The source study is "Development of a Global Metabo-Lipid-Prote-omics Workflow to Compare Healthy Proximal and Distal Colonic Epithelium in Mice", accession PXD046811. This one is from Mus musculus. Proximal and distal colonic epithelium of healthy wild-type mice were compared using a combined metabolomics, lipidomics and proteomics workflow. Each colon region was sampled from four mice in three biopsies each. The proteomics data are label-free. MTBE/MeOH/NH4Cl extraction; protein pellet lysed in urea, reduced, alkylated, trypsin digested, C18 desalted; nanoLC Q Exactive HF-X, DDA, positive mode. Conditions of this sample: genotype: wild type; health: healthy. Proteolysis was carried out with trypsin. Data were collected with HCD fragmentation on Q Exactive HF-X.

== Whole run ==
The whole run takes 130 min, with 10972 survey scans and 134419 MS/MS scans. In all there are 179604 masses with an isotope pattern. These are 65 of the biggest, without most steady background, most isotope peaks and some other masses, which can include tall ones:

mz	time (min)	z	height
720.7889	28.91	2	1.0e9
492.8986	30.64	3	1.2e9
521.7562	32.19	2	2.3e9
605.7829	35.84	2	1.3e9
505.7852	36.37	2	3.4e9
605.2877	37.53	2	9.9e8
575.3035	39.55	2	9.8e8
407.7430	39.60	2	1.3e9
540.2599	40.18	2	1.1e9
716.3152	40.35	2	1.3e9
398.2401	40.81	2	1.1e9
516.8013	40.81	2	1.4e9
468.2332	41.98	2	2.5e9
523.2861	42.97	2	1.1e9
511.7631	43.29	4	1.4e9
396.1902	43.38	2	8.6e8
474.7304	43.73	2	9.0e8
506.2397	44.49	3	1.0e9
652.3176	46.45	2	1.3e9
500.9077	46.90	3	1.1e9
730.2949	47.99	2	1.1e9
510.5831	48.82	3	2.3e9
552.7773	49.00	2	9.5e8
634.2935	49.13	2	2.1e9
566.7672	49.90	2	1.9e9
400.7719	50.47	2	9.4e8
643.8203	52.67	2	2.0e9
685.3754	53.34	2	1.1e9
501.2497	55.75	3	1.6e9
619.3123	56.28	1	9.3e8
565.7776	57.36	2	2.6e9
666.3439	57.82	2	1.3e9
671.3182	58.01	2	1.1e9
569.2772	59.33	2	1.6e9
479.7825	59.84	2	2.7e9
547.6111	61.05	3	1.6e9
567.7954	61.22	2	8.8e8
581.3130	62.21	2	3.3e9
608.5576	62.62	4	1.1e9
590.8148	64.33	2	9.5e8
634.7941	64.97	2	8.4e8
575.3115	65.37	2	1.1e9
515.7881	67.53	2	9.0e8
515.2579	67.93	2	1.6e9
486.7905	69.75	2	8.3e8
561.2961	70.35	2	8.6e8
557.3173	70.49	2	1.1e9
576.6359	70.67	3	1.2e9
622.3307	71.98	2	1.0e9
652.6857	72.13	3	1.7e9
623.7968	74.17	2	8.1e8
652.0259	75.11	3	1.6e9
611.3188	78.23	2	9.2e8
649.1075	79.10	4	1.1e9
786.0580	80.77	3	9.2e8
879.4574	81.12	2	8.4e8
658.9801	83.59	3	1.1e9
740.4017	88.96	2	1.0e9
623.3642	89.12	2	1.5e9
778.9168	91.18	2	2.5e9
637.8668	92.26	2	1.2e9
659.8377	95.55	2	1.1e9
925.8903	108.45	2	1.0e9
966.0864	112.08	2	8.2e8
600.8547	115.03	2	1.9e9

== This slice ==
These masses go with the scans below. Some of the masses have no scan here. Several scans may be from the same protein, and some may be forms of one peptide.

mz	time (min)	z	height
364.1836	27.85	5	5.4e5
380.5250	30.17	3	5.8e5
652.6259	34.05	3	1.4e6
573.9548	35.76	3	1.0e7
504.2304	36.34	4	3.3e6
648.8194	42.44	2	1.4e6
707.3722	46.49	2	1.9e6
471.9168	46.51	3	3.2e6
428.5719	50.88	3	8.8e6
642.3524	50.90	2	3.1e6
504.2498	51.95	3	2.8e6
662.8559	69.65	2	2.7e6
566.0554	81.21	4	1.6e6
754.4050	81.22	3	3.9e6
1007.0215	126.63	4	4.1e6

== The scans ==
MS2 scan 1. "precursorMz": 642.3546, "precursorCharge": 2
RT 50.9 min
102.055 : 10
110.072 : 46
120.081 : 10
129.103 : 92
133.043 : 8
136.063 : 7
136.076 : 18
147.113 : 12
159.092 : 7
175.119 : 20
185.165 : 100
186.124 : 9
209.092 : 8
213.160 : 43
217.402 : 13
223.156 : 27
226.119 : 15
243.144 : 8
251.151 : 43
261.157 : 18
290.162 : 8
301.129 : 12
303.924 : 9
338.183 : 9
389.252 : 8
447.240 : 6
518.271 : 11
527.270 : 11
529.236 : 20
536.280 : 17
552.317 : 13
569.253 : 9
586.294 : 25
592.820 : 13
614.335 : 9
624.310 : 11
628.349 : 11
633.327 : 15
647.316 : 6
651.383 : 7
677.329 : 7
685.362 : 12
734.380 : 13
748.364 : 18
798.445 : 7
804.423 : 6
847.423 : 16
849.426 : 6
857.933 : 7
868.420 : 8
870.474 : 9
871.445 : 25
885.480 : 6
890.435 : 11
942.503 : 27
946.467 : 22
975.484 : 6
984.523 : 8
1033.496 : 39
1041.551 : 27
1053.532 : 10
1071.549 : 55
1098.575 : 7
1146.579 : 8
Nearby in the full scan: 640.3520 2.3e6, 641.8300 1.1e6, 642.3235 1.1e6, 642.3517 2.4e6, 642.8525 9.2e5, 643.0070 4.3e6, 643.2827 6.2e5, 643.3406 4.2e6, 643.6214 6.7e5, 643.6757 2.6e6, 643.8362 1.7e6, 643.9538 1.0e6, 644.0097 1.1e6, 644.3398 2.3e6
Fragment ions: y1 +K (147.113) | y3 +GG (261.157) | y4 +K (389.252) | y5 +Y (552.317) | y6 +V (651.383) | y7 +F (798.445) | y8 +S (885.480) | y9 +G (942.503) | y10 +E (1071.549) | y10 2+ (536.280) | y11 2+ +I (592.820) | b2 +VI (213.160) | b6 (633.327) | y1-H2O (129.103) | y2-H2O (186.124) | y3-H2O (243.144) | y10-H2O (1053.532) | y10-H2O 2+ (527.270) | a2 (185.165) | Imm-E (102.055) | Imm-F (120.081) | Imm-Y (136.076)
Top hit: VIEGSFVYKGGK
Assignment confidence: 0.99
Other candidates: n/a

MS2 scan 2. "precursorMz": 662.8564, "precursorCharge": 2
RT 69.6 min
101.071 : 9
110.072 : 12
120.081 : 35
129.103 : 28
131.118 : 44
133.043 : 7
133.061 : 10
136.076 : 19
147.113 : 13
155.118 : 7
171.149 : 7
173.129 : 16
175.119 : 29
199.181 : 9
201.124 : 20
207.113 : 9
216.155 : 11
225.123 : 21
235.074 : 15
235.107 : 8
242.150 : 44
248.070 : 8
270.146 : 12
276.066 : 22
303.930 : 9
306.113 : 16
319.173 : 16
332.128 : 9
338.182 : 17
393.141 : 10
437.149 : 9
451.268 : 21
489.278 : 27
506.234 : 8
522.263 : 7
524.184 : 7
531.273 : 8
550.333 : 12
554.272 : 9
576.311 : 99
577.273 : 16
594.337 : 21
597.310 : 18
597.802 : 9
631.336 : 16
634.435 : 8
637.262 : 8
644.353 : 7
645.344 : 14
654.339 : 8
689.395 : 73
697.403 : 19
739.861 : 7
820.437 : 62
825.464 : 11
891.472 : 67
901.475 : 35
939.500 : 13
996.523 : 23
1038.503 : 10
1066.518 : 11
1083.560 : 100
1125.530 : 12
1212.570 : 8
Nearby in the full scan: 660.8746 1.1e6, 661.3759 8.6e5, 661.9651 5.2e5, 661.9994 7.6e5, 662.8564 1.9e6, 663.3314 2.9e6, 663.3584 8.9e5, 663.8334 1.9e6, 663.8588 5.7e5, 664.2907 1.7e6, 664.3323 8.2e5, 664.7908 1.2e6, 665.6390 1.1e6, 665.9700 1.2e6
Fragment ions: y1 +R (175.119) | y2 +Y (338.182) | y3 +L (451.268) | y4 +V (550.333) | y5 +F (697.403) | y6 +Q (825.464) | y7 +N (939.500) | y8 +G (996.523) | y9 +S (1083.560) | b2 +LQ (242.150) | y10-H2O 2+ (597.310) | y10-NH3 2+ (597.802) | b2-NH3 (225.123) | prec-NH3 2+ (654.339) | Imm-Q (101.071) | Imm-F (120.081) | Imm-Y (136.076)
Top hit: LQSGNQFVLYR
Assignment confidence: 0.99
Other candidates: n/a
Probable co-eluting peptide: LSSM[Oxidation]AMISGLSGR, charge 2, m/z 663.33; its peaks: b2 (201.124) | y3 (319.173) | y5 (489.278) | y6 (576.311) | y7 (689.395) | y8 (820.437) | y9 (891.472) | y10 (1038.503) | y12 (1212.570)

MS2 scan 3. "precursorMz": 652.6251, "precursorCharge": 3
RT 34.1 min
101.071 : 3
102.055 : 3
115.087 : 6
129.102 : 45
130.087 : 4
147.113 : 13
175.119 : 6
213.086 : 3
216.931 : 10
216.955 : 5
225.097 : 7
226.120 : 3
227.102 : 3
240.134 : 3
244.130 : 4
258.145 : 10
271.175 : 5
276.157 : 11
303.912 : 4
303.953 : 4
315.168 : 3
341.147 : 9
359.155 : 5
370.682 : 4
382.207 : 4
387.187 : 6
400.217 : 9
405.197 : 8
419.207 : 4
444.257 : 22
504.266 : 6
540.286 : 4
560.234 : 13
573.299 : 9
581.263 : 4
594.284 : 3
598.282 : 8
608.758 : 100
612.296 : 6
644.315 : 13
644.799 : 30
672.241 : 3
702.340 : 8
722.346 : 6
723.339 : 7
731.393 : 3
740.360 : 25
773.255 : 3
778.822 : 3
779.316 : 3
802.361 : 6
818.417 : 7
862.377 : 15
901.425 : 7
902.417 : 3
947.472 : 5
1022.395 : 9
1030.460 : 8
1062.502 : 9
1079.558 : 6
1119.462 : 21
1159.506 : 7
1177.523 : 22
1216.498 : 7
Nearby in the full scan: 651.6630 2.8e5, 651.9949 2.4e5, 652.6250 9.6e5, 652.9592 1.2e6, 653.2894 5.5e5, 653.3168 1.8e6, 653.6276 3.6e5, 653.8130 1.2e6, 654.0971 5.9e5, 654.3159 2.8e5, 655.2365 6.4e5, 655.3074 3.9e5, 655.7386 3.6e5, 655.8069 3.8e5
Fragment ions: y1 +R (175.119) | y4 +PTA (444.257) | y5 +E (573.299) | y6 +E (702.340) | y7 +C[Carbamidomethyl] (862.377) | y8 +C[Carbamidomethyl] (1022.395) | y9 +P (1119.462) | y9 2+ (560.234) | y10 +P (1216.498) | y10 2+ (608.758) | y13 2+ +PDQ (778.822) | b3 +AAK (271.175) | b4 +E (400.217) | b6 +PD (612.296) | b7 +Q (740.360) | b7 2+ (370.682) | b8 2+ +P (419.207) | b4-H2O (382.207) | b5-H2O 2+ (240.134) | b6-H2O (594.284) | b7-H2O (722.346) | b7-NH3 (723.339) | a2 (115.087) | internal PD (213.086) | internal QP (226.120) | internal EP (227.102) | internal KE (258.145) | internal PDQ (341.147) | internal PPC[Carbamidomethyl]C[Carbamidomethyl]EE (773.255) | Imm-Q (101.071) | Imm-E (102.055)
Top hit: AAKEPDQPPC[Carbamidomethyl]C[Carbamidomethyl]EEPTAR
Assignment confidence: 0.99
Other candidates: n/a
Probable co-eluting peptide: KDDESNLVEEK, charge 2, m/z 653.31; its peaks: y1 (147.113) | b2 (244.130) | y2 (276.157) | b3 (359.155) | y3 (405.197) | y4 (504.266) | y6 (731.393) | b7 (802.361) | b8 (901.425) | y8 (947.472) | y9 (1062.502) | b10 (1159.506) | y10 (1177.523)

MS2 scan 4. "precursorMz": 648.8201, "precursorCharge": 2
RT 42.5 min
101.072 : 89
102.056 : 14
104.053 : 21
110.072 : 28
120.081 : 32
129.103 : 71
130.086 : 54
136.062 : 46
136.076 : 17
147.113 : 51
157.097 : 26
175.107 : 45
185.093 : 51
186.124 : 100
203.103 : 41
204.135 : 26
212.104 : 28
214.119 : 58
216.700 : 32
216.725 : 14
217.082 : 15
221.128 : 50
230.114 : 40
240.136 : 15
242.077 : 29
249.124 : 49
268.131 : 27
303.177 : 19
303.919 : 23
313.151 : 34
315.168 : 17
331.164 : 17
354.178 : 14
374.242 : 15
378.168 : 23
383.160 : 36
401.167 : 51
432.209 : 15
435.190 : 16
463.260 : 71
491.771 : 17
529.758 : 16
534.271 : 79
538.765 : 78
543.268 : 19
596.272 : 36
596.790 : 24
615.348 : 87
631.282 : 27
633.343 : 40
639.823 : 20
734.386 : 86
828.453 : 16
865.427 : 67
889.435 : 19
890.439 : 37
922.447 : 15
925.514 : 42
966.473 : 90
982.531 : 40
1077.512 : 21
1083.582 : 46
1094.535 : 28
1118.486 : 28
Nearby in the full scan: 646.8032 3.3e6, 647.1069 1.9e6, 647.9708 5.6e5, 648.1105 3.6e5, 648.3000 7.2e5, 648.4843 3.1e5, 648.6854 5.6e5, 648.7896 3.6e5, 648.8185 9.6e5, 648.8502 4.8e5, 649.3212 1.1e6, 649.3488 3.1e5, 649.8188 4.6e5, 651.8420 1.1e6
Fragment ions: y1 +K (147.113) | y3 +QV (374.242) | y4 +C[Carbamidomethyl] (534.271) | y5 +V (633.343) | y6 +T (734.386) | y7 +M (865.427) | y8 +T (966.473) | y9 +Q (1094.535) | b2 +TT (203.103) | b3 +Q (331.164) | b4 +T (432.209) | y1-H2O (129.103) | y1-NH3 (130.086) | y9-NH3 (1077.512) | y9-H2O 2+ (538.765) | b2-H2O (185.093) | b3-H2O (313.151) | a2 (175.107) | Imm-Q (101.072) | Imm-M (104.053)
Top hit: TTQTMTVC[Carbamidomethyl]QVK
Assignment confidence: 0.99
Other candidates: n/a

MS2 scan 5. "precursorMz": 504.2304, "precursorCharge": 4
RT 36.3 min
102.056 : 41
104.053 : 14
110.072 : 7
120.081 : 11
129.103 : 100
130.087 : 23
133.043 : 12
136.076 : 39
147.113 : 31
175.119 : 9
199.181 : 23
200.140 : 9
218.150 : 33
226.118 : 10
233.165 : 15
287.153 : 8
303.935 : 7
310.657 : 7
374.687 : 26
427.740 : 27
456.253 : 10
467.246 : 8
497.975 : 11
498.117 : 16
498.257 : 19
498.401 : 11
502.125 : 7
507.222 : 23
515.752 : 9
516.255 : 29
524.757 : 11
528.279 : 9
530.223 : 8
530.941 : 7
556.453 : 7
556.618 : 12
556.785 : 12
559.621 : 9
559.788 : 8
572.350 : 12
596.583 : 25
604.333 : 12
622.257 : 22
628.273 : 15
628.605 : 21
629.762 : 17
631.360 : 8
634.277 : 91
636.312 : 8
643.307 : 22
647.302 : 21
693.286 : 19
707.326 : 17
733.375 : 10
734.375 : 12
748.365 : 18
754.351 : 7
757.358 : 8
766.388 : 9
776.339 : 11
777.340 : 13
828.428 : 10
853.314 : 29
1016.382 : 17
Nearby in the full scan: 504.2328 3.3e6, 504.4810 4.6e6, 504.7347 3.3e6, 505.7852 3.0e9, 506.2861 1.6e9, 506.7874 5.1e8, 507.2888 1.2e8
Fragment ions: y1 +K (147.113) | y2 +A (218.150) | y4 +C[Carbamidomethyl]E (507.222) | y5 +D (622.257) | y6 +A (693.286) | y7 +C[Carbamidomethyl] (853.314) | y8 +Y (1016.382) | y10 2+ +NK (629.762) | y14 3+ (596.583) | y15 3+ +L (634.277) | b12 2+ (754.351) | y1-H2O (129.103) | y1-NH3 (130.087) | y2-H2O (200.140) | a2 (199.181) | internal LREE (528.279) | internal REED (530.223) | Imm-E (102.056) | Imm-C(cam) (133.043) | Imm-Y (136.076)
Top hit: LLREEDNKYC[Carbamidomethyl]ADC[Carbamidomethyl]EAK
Assignment confidence: 0.99
Other candidates: n/a
Probable co-eluting peptide: FRPDMEEEEAKK, charge 3, m/z 503.57; its peaks: b4 (516.255) | y5 (604.333) | b5 (647.302) | y6 (733.375) | b6 (776.339)

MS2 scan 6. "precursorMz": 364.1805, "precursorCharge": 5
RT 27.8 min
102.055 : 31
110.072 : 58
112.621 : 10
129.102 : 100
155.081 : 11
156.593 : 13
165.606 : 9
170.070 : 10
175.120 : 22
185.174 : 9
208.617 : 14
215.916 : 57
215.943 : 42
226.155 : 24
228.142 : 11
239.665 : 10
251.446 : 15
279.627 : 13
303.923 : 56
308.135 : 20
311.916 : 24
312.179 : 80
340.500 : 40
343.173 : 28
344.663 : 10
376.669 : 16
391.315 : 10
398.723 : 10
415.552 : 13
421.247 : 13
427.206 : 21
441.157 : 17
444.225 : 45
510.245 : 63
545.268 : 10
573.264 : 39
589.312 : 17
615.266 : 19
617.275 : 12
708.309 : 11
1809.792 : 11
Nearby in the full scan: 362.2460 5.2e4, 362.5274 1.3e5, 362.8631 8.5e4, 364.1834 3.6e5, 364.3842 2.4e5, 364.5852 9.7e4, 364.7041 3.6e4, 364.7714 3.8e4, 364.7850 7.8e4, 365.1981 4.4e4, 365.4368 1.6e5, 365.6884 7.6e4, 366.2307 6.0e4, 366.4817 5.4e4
Fragment ions: y1 +R (175.120) | y2 +H (312.179) | y2 2+ (156.593) | y3 +D (427.206) | y4 2+ +M (279.627) | y5 +G (615.266) | y5 2+ (308.135) | y6 2+ +H (376.669) | y6 3+ (251.446) | y9 2+ +PGL (510.245) | y9 3+ (340.500) | y11 3+ +PK (415.552) | b2 +AR (228.142) | b3 +D (343.173) | b4 +T (444.225) | b5 +E (573.264) | a5 (545.268) | internal PG (155.081) | internal PK (226.155) | internal HGMD (441.157) | Imm-E (102.055) | Imm-H (110.072)
Top hit: ARDTEPKPGLHGMDHR
Assignment confidence: 0.90
Other candidates: n/a

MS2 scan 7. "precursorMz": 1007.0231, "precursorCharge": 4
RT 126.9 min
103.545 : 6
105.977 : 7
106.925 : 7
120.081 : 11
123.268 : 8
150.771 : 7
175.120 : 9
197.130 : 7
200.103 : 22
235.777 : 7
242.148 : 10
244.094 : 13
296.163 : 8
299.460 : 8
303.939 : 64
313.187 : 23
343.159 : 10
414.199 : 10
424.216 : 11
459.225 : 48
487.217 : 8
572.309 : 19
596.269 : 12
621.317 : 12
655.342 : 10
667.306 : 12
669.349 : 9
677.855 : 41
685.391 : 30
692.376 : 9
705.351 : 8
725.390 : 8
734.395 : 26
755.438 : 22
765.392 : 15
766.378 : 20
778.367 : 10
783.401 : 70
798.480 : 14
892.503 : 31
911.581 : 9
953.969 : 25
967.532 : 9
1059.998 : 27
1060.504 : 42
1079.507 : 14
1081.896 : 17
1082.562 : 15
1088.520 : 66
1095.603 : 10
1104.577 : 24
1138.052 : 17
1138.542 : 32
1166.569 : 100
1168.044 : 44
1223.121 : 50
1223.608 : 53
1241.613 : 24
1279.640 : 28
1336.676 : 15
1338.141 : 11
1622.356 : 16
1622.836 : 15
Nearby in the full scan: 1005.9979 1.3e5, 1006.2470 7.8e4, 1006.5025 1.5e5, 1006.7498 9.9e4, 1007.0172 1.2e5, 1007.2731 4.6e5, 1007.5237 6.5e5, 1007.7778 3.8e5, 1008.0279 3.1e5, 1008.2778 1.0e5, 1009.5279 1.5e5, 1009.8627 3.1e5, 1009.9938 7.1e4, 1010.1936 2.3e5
Fragment ions: y1 +R (175.120) | y6 (755.438) | y7 +H (892.503) | y9 +PD (1104.577) | y16 2+ (953.969) | y18 2+ +PD (1059.998) | y19 2+ +G (1088.520) | y20 2+ +V (1138.052) | y21 2+ +G (1166.569) | y22 2+ +L (1223.121) | y23 2+ +I (1279.640) | b2 +QA (200.103) | b3 +L (313.187) | b8 (783.401) | b12 (1241.613) | y19-H2O 2+ (1079.507) | b3-NH3 (296.163) | b4-NH3 (424.216) | b6-NH3 (596.269) | b7-NH3 (667.306) | b8-H2O (765.392) | b8-NH3 (766.378) | b12-H2O (1223.608) | b13-H2O (1336.676) | internal VP (197.130) | internal LQ (242.148) | internal GDA (244.094) | internal GDAV (343.159) | internal LQGD (414.199) | internal PVFD (459.225) | internal PVFDL (572.309) | internal PVFDLL (685.391) | Imm-F (120.081) | y18 2+ iso1 (1060.504)
Top hit: QALQGDAVPVFDLLILGVGPDGHTC[Carbamidomethyl]SLFPDHPLLQER
Assignment confidence: 0.90
Other candidates: n/a

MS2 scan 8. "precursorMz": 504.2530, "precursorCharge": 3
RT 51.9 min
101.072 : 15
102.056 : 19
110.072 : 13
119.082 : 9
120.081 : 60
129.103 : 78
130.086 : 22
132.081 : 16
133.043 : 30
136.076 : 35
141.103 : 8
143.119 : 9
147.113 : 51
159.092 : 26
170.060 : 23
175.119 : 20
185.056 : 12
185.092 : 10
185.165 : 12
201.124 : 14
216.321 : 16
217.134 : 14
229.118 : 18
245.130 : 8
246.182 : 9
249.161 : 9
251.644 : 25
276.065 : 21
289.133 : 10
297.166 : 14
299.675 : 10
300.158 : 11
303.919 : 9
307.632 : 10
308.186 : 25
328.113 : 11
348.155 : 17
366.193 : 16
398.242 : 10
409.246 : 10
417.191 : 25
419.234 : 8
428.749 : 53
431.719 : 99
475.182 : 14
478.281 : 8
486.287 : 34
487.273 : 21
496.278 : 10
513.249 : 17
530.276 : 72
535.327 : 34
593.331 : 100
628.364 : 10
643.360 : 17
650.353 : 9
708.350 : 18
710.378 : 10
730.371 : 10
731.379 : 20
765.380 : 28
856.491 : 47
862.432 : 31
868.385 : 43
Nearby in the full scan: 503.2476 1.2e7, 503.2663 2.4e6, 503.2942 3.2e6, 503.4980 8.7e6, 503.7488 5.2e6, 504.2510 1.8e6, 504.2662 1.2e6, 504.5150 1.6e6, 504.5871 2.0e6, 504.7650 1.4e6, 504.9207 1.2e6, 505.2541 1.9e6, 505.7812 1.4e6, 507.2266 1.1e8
Fragment ions: y1 +K (147.113) | y2 +V (246.182) | y3 +Y (409.246) | y4 +S (496.278) | y5 +P (593.331) | y5 2+ (297.166) | y7 +C[Carbamidomethyl]D (868.385) | b2 +C[Carbamidomethyl]K (289.133) | b3 +Q (417.191) | b4 +L (530.276) | b5 +I (643.360) | y1-H2O (129.103) | y1-NH3 (130.086) | b4-NH3 (513.249) | a1 (133.043) | internal PSY (348.155) | Imm-Q (101.072) | Imm-Y (136.076)
Top hit: C[Carbamidomethyl]KQLIC[Carbamidomethyl]DPSYVK
Assignment confidence: 0.99
Other candidates: n/a

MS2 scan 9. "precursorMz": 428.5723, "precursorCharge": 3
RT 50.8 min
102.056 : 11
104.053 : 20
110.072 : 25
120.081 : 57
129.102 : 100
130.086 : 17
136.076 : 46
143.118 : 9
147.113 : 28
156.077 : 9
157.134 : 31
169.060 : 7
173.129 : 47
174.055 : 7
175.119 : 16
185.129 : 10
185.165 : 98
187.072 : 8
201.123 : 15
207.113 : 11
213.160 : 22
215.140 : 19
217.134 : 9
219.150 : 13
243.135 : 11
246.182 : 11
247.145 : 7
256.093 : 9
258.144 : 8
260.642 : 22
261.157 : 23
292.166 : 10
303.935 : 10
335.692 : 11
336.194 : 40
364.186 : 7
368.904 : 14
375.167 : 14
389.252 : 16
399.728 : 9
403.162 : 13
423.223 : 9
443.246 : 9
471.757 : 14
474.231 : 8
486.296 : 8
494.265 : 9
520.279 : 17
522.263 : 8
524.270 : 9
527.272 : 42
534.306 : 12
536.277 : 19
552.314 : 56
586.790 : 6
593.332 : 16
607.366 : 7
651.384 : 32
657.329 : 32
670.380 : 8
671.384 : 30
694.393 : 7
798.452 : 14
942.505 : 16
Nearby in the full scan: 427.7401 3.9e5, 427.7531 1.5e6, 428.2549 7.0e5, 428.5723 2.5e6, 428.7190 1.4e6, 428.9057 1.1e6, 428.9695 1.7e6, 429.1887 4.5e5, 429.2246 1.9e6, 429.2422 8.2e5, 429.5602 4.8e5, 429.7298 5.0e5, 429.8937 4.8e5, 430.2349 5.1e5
Same neutral mass as scan 1, in a different charge state and at about the same time. The peaks in common include that scan's y1, y3, y4, y5, y6, y7, y9 and y10 2+.
Fragment ions: y1 +K (147.113) | y3 +GG (261.157) | y4 +K (389.252) | y5 +Y (552.314) | y6 +V (651.384) | y7 +F (798.452) | y7 2+ (399.728) | y8 2+ +S (443.246) | y9 +G (942.505) | y9 2+ (471.757) | y10 2+ +E (536.277) | b2 +VI (213.160) | y1-H2O (129.102) | y1-NH3 (130.086) | y10-H2O 2+ (527.272) | a2 (185.165) | internal EG-H2O (169.060) | internal EG (187.072) | internal IE-CO (215.140) | internal FV-CO (219.150) | internal IE (243.135) | internal FV (247.145) | internal YK (292.166) | Imm-E (102.056) | Imm-F (120.081) | Imm-Y (136.076)
Top hit: VIEGSFVYKGGK
Assignment confidence: 0.99
Other candidates: n/a

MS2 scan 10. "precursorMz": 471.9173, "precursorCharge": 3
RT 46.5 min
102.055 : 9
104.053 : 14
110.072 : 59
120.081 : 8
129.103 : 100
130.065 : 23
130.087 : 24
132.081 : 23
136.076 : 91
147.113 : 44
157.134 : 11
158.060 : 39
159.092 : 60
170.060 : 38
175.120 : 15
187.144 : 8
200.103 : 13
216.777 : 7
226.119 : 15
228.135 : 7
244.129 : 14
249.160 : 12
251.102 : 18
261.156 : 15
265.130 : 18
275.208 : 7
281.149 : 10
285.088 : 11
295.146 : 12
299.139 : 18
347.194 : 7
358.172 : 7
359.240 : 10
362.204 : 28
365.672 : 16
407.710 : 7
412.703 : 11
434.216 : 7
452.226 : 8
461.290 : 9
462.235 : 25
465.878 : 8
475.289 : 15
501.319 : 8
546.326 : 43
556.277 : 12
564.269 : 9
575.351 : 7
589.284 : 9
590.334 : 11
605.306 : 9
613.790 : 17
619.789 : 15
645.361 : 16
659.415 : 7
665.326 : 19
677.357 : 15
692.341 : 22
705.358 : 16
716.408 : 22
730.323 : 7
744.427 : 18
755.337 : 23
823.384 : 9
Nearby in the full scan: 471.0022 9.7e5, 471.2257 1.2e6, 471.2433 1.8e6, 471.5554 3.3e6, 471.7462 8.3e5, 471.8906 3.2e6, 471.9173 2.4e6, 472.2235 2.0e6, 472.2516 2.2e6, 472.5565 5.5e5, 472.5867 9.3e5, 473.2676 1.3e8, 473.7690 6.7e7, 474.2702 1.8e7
Fragment ions: y1 +K (147.113) | y2 +N (261.156) | y3 +T (362.204) | y4 +I (475.289) | y5 +A (546.326) | y6 +I (659.415) | b6 (755.337) | y1-H2O (129.103) | y1-NH3 (130.087) | y2-NH3 (244.129) | a2 (299.139) | internal DKN (358.172) | Imm-Y (136.076)
Top hit: YYDKNAIAITNK
Assignment confidence: 0.99
Other candidates: n/a

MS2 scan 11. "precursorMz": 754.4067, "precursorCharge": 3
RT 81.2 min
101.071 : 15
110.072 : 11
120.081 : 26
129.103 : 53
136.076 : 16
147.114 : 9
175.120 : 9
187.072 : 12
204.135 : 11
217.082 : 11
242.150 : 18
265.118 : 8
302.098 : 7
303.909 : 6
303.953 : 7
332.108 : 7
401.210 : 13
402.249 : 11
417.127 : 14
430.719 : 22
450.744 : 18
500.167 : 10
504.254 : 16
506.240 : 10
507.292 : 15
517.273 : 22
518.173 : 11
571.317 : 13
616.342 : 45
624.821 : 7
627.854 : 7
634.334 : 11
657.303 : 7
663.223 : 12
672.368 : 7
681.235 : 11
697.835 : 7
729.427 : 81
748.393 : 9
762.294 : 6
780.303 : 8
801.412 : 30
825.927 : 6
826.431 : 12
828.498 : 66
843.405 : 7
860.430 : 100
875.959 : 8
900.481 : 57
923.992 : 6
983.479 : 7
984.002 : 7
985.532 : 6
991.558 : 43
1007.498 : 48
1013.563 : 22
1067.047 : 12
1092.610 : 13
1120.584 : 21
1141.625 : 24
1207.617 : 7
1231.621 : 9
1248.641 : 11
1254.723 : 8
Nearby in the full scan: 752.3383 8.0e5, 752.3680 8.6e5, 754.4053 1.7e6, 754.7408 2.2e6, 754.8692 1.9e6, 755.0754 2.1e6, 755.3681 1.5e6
Fragment ions: y1 +K (147.114) | y2 +G (204.135) | y5 +GNM (506.240) | y6 +K (634.334) | y8 +PE (860.430) | y8 2+ (430.719) | y9 +F (1007.498) | y9 2+ (504.254) | y10 +L (1120.584) | y11 +Q (1248.641) | y11 2+ (624.821) | y17 2+ (923.992) | y20 2+ +SQA (1067.047) | b7 (672.368) | b8 +E (801.412) | b8 2+ (401.210) | b9 +V (900.481) | b9 2+ (450.744) | b10 +I (1013.563) | b10 2+ (507.292) | b11 +Q (1141.625) | b11 2+ (571.317) | b12 2+ +L (627.854) | y1-H2O (129.103) | y8-NH3 (843.405) | y11-NH3 (1231.621) | prec-H2O 3+ (748.393) | internal IQ (242.150) | internal PEKGNM (657.303) | Imm-Q (101.071) | Imm-F (120.081)
Top hit: KSQASGIEVIQLFPEKGNMGK
Assignment confidence: 0.99
Other candidates: n/a
Probable co-eluting peptide: ADDDTYVIVDNLR, charge 2, m/z 754.86; its peaks: y1 (175.120) | b2 (187.072) | b3 (302.098) | y3 (402.249) | b4 (417.127) | y4 (517.273) | b5 (518.173) | y5 (616.342) | b6 (681.235) | y6 (729.427) | b7 (780.303) | y7 (828.498) | y8 (991.558) | y9 (1092.610)

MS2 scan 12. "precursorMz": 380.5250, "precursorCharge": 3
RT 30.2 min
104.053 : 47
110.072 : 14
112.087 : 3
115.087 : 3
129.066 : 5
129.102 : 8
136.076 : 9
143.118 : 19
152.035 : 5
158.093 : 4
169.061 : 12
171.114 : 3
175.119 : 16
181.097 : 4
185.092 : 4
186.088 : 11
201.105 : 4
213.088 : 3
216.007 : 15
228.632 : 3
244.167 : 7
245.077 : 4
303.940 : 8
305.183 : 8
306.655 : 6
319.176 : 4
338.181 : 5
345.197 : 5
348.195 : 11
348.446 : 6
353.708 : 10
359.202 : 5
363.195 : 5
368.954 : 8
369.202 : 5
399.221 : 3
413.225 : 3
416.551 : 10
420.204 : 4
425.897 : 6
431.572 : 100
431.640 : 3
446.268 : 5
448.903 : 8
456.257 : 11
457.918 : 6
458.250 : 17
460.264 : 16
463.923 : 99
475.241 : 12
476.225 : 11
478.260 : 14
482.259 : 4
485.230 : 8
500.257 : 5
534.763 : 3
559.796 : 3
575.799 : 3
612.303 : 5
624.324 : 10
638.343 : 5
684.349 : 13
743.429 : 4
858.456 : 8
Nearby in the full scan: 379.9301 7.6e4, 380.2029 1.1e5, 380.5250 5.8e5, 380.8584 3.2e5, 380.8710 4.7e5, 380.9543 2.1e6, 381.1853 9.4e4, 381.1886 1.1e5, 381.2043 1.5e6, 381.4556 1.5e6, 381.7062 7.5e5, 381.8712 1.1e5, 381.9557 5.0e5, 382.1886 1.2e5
Fragment ions: y1 +R (175.119) | y2 +Y (338.181) | y3 +H (475.241) | y4 +H (612.303) | y4 2+ (306.655) | y5 2+ +L (363.195) | y7 2+ +ED (485.230) | y8 2+ +V (534.763) | b2 +AV (171.114) | y1-NH3 (158.093) | y7-H2O 2+ (476.225) | a2 (143.118) | Imm-H (110.072) | Imm-R-NH3 (112.087) | Imm-Y (136.076)
Top hit: AVEDLHHYR
Assignment confidence: 0.98
Other candidates: n/a

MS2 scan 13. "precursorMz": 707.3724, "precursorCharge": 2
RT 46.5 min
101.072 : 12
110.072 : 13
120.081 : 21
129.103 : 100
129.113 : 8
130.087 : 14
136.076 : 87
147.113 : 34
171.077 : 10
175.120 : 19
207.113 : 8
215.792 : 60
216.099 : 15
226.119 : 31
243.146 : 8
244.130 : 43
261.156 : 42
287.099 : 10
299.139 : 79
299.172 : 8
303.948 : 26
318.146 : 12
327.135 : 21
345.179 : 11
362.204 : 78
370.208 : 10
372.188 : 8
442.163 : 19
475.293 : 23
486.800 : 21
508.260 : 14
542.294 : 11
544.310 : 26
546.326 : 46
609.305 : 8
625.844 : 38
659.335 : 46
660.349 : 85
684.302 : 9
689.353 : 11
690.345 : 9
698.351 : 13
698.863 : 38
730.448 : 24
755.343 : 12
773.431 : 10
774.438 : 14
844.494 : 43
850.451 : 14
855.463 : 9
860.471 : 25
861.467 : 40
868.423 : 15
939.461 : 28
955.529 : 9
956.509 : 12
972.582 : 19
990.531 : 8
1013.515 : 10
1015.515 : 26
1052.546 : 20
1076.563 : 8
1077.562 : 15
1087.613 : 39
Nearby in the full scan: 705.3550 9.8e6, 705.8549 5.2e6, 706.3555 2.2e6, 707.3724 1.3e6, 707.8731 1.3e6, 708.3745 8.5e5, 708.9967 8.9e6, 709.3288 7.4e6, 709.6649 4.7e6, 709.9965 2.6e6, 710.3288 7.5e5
The same neutral mass as scan 10, at another charge and at about the same time. The peaks in common include scan 10's b6, y1, y2, y3, y4 and y5.
Fragment ions: y1 +K (147.113) | y2 +N (261.156) | y3 +T (362.204) | y4 +I (475.293) | y5 +A (546.326) | y7 +AI (730.448) | y8 +N (844.494) | y9 +K (972.582) | y9 2+ (486.800) | y10 +D (1087.613) | y10 2+ (544.310) | y11 2+ +Y (625.844) | b2 +YY (327.135) | b3 +D (442.163) | b5 +KN (684.302) | b6 +A (755.343) | b7 +I (868.423) | b8 +A (939.461) | b9 +I (1052.546) | y1-H2O (129.103) | y1-NH3 (130.087) | y2-H2O (243.146) | y2-NH3 (244.130) | y3-NH3 (345.179) | a2 (299.139) | prec-NH3 2+ (698.863) | internal TN (216.099) | internal NAI (299.172) | internal NAIA (370.208) | Imm-Y (136.076)
Top hit: YYDKNAIAITNK
Assignment confidence: 0.99
Other candidates: n/a

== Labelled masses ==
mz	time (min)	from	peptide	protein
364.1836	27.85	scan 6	ARDTEPKPGLHGMDHR	Iqsec1
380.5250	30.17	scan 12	AVEDLHHYR	Pisd
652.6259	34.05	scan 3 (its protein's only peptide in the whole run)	AAKEPDQPPC[Carbamidomethyl]C[Carbamidomethyl]EEPTAR	Ifi204 (or a close relative) (rests on one peptide)
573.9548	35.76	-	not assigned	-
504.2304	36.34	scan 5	LLREEDNKYC[Carbamidomethyl]ADC[Carbamidomethyl]EAK	Smap1
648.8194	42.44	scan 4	TTQTMTVC[Carbamidomethyl]QVK	Xrn1
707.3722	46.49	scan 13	YYDKNAIAITNK	Smap1
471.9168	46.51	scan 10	YYDKNAIAITNK	Smap1
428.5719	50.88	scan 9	VIEGSFVYKGGK	Gdi2
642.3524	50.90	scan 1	VIEGSFVYKGGK	Gdi2
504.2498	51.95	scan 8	C[Carbamidomethyl]KQLIC[Carbamidomethyl]DPSYVK	Gdi2
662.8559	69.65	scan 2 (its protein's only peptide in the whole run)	LQSGNQFVLYR	Kng2 (rests on one peptide)
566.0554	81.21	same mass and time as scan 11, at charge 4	KSQASGIEVIQLFPEKGNMGK	Aifm1
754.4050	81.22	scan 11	KSQASGIEVIQLFPEKGNMGK	Aifm1
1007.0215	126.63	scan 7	QALQGDAVPVFDLLILGVGPDGHTC[Carbamidomethyl]SLFPDHPLLQER	Pgls

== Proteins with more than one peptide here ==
- Scans 1, 8 and 9: 2 peptides of Rab GDP dissociation inhibitor beta (Gdi2, Q61598). These scans cover residues 104-115 and 277-288 of its 445 residues.
- Scans 5, 10 and 13: 2 peptides of Stromal membrane-associated protein 1 (Smap1, Q91VZ6). These scans cover residues 24-39 and 128-139 of its 440 residues.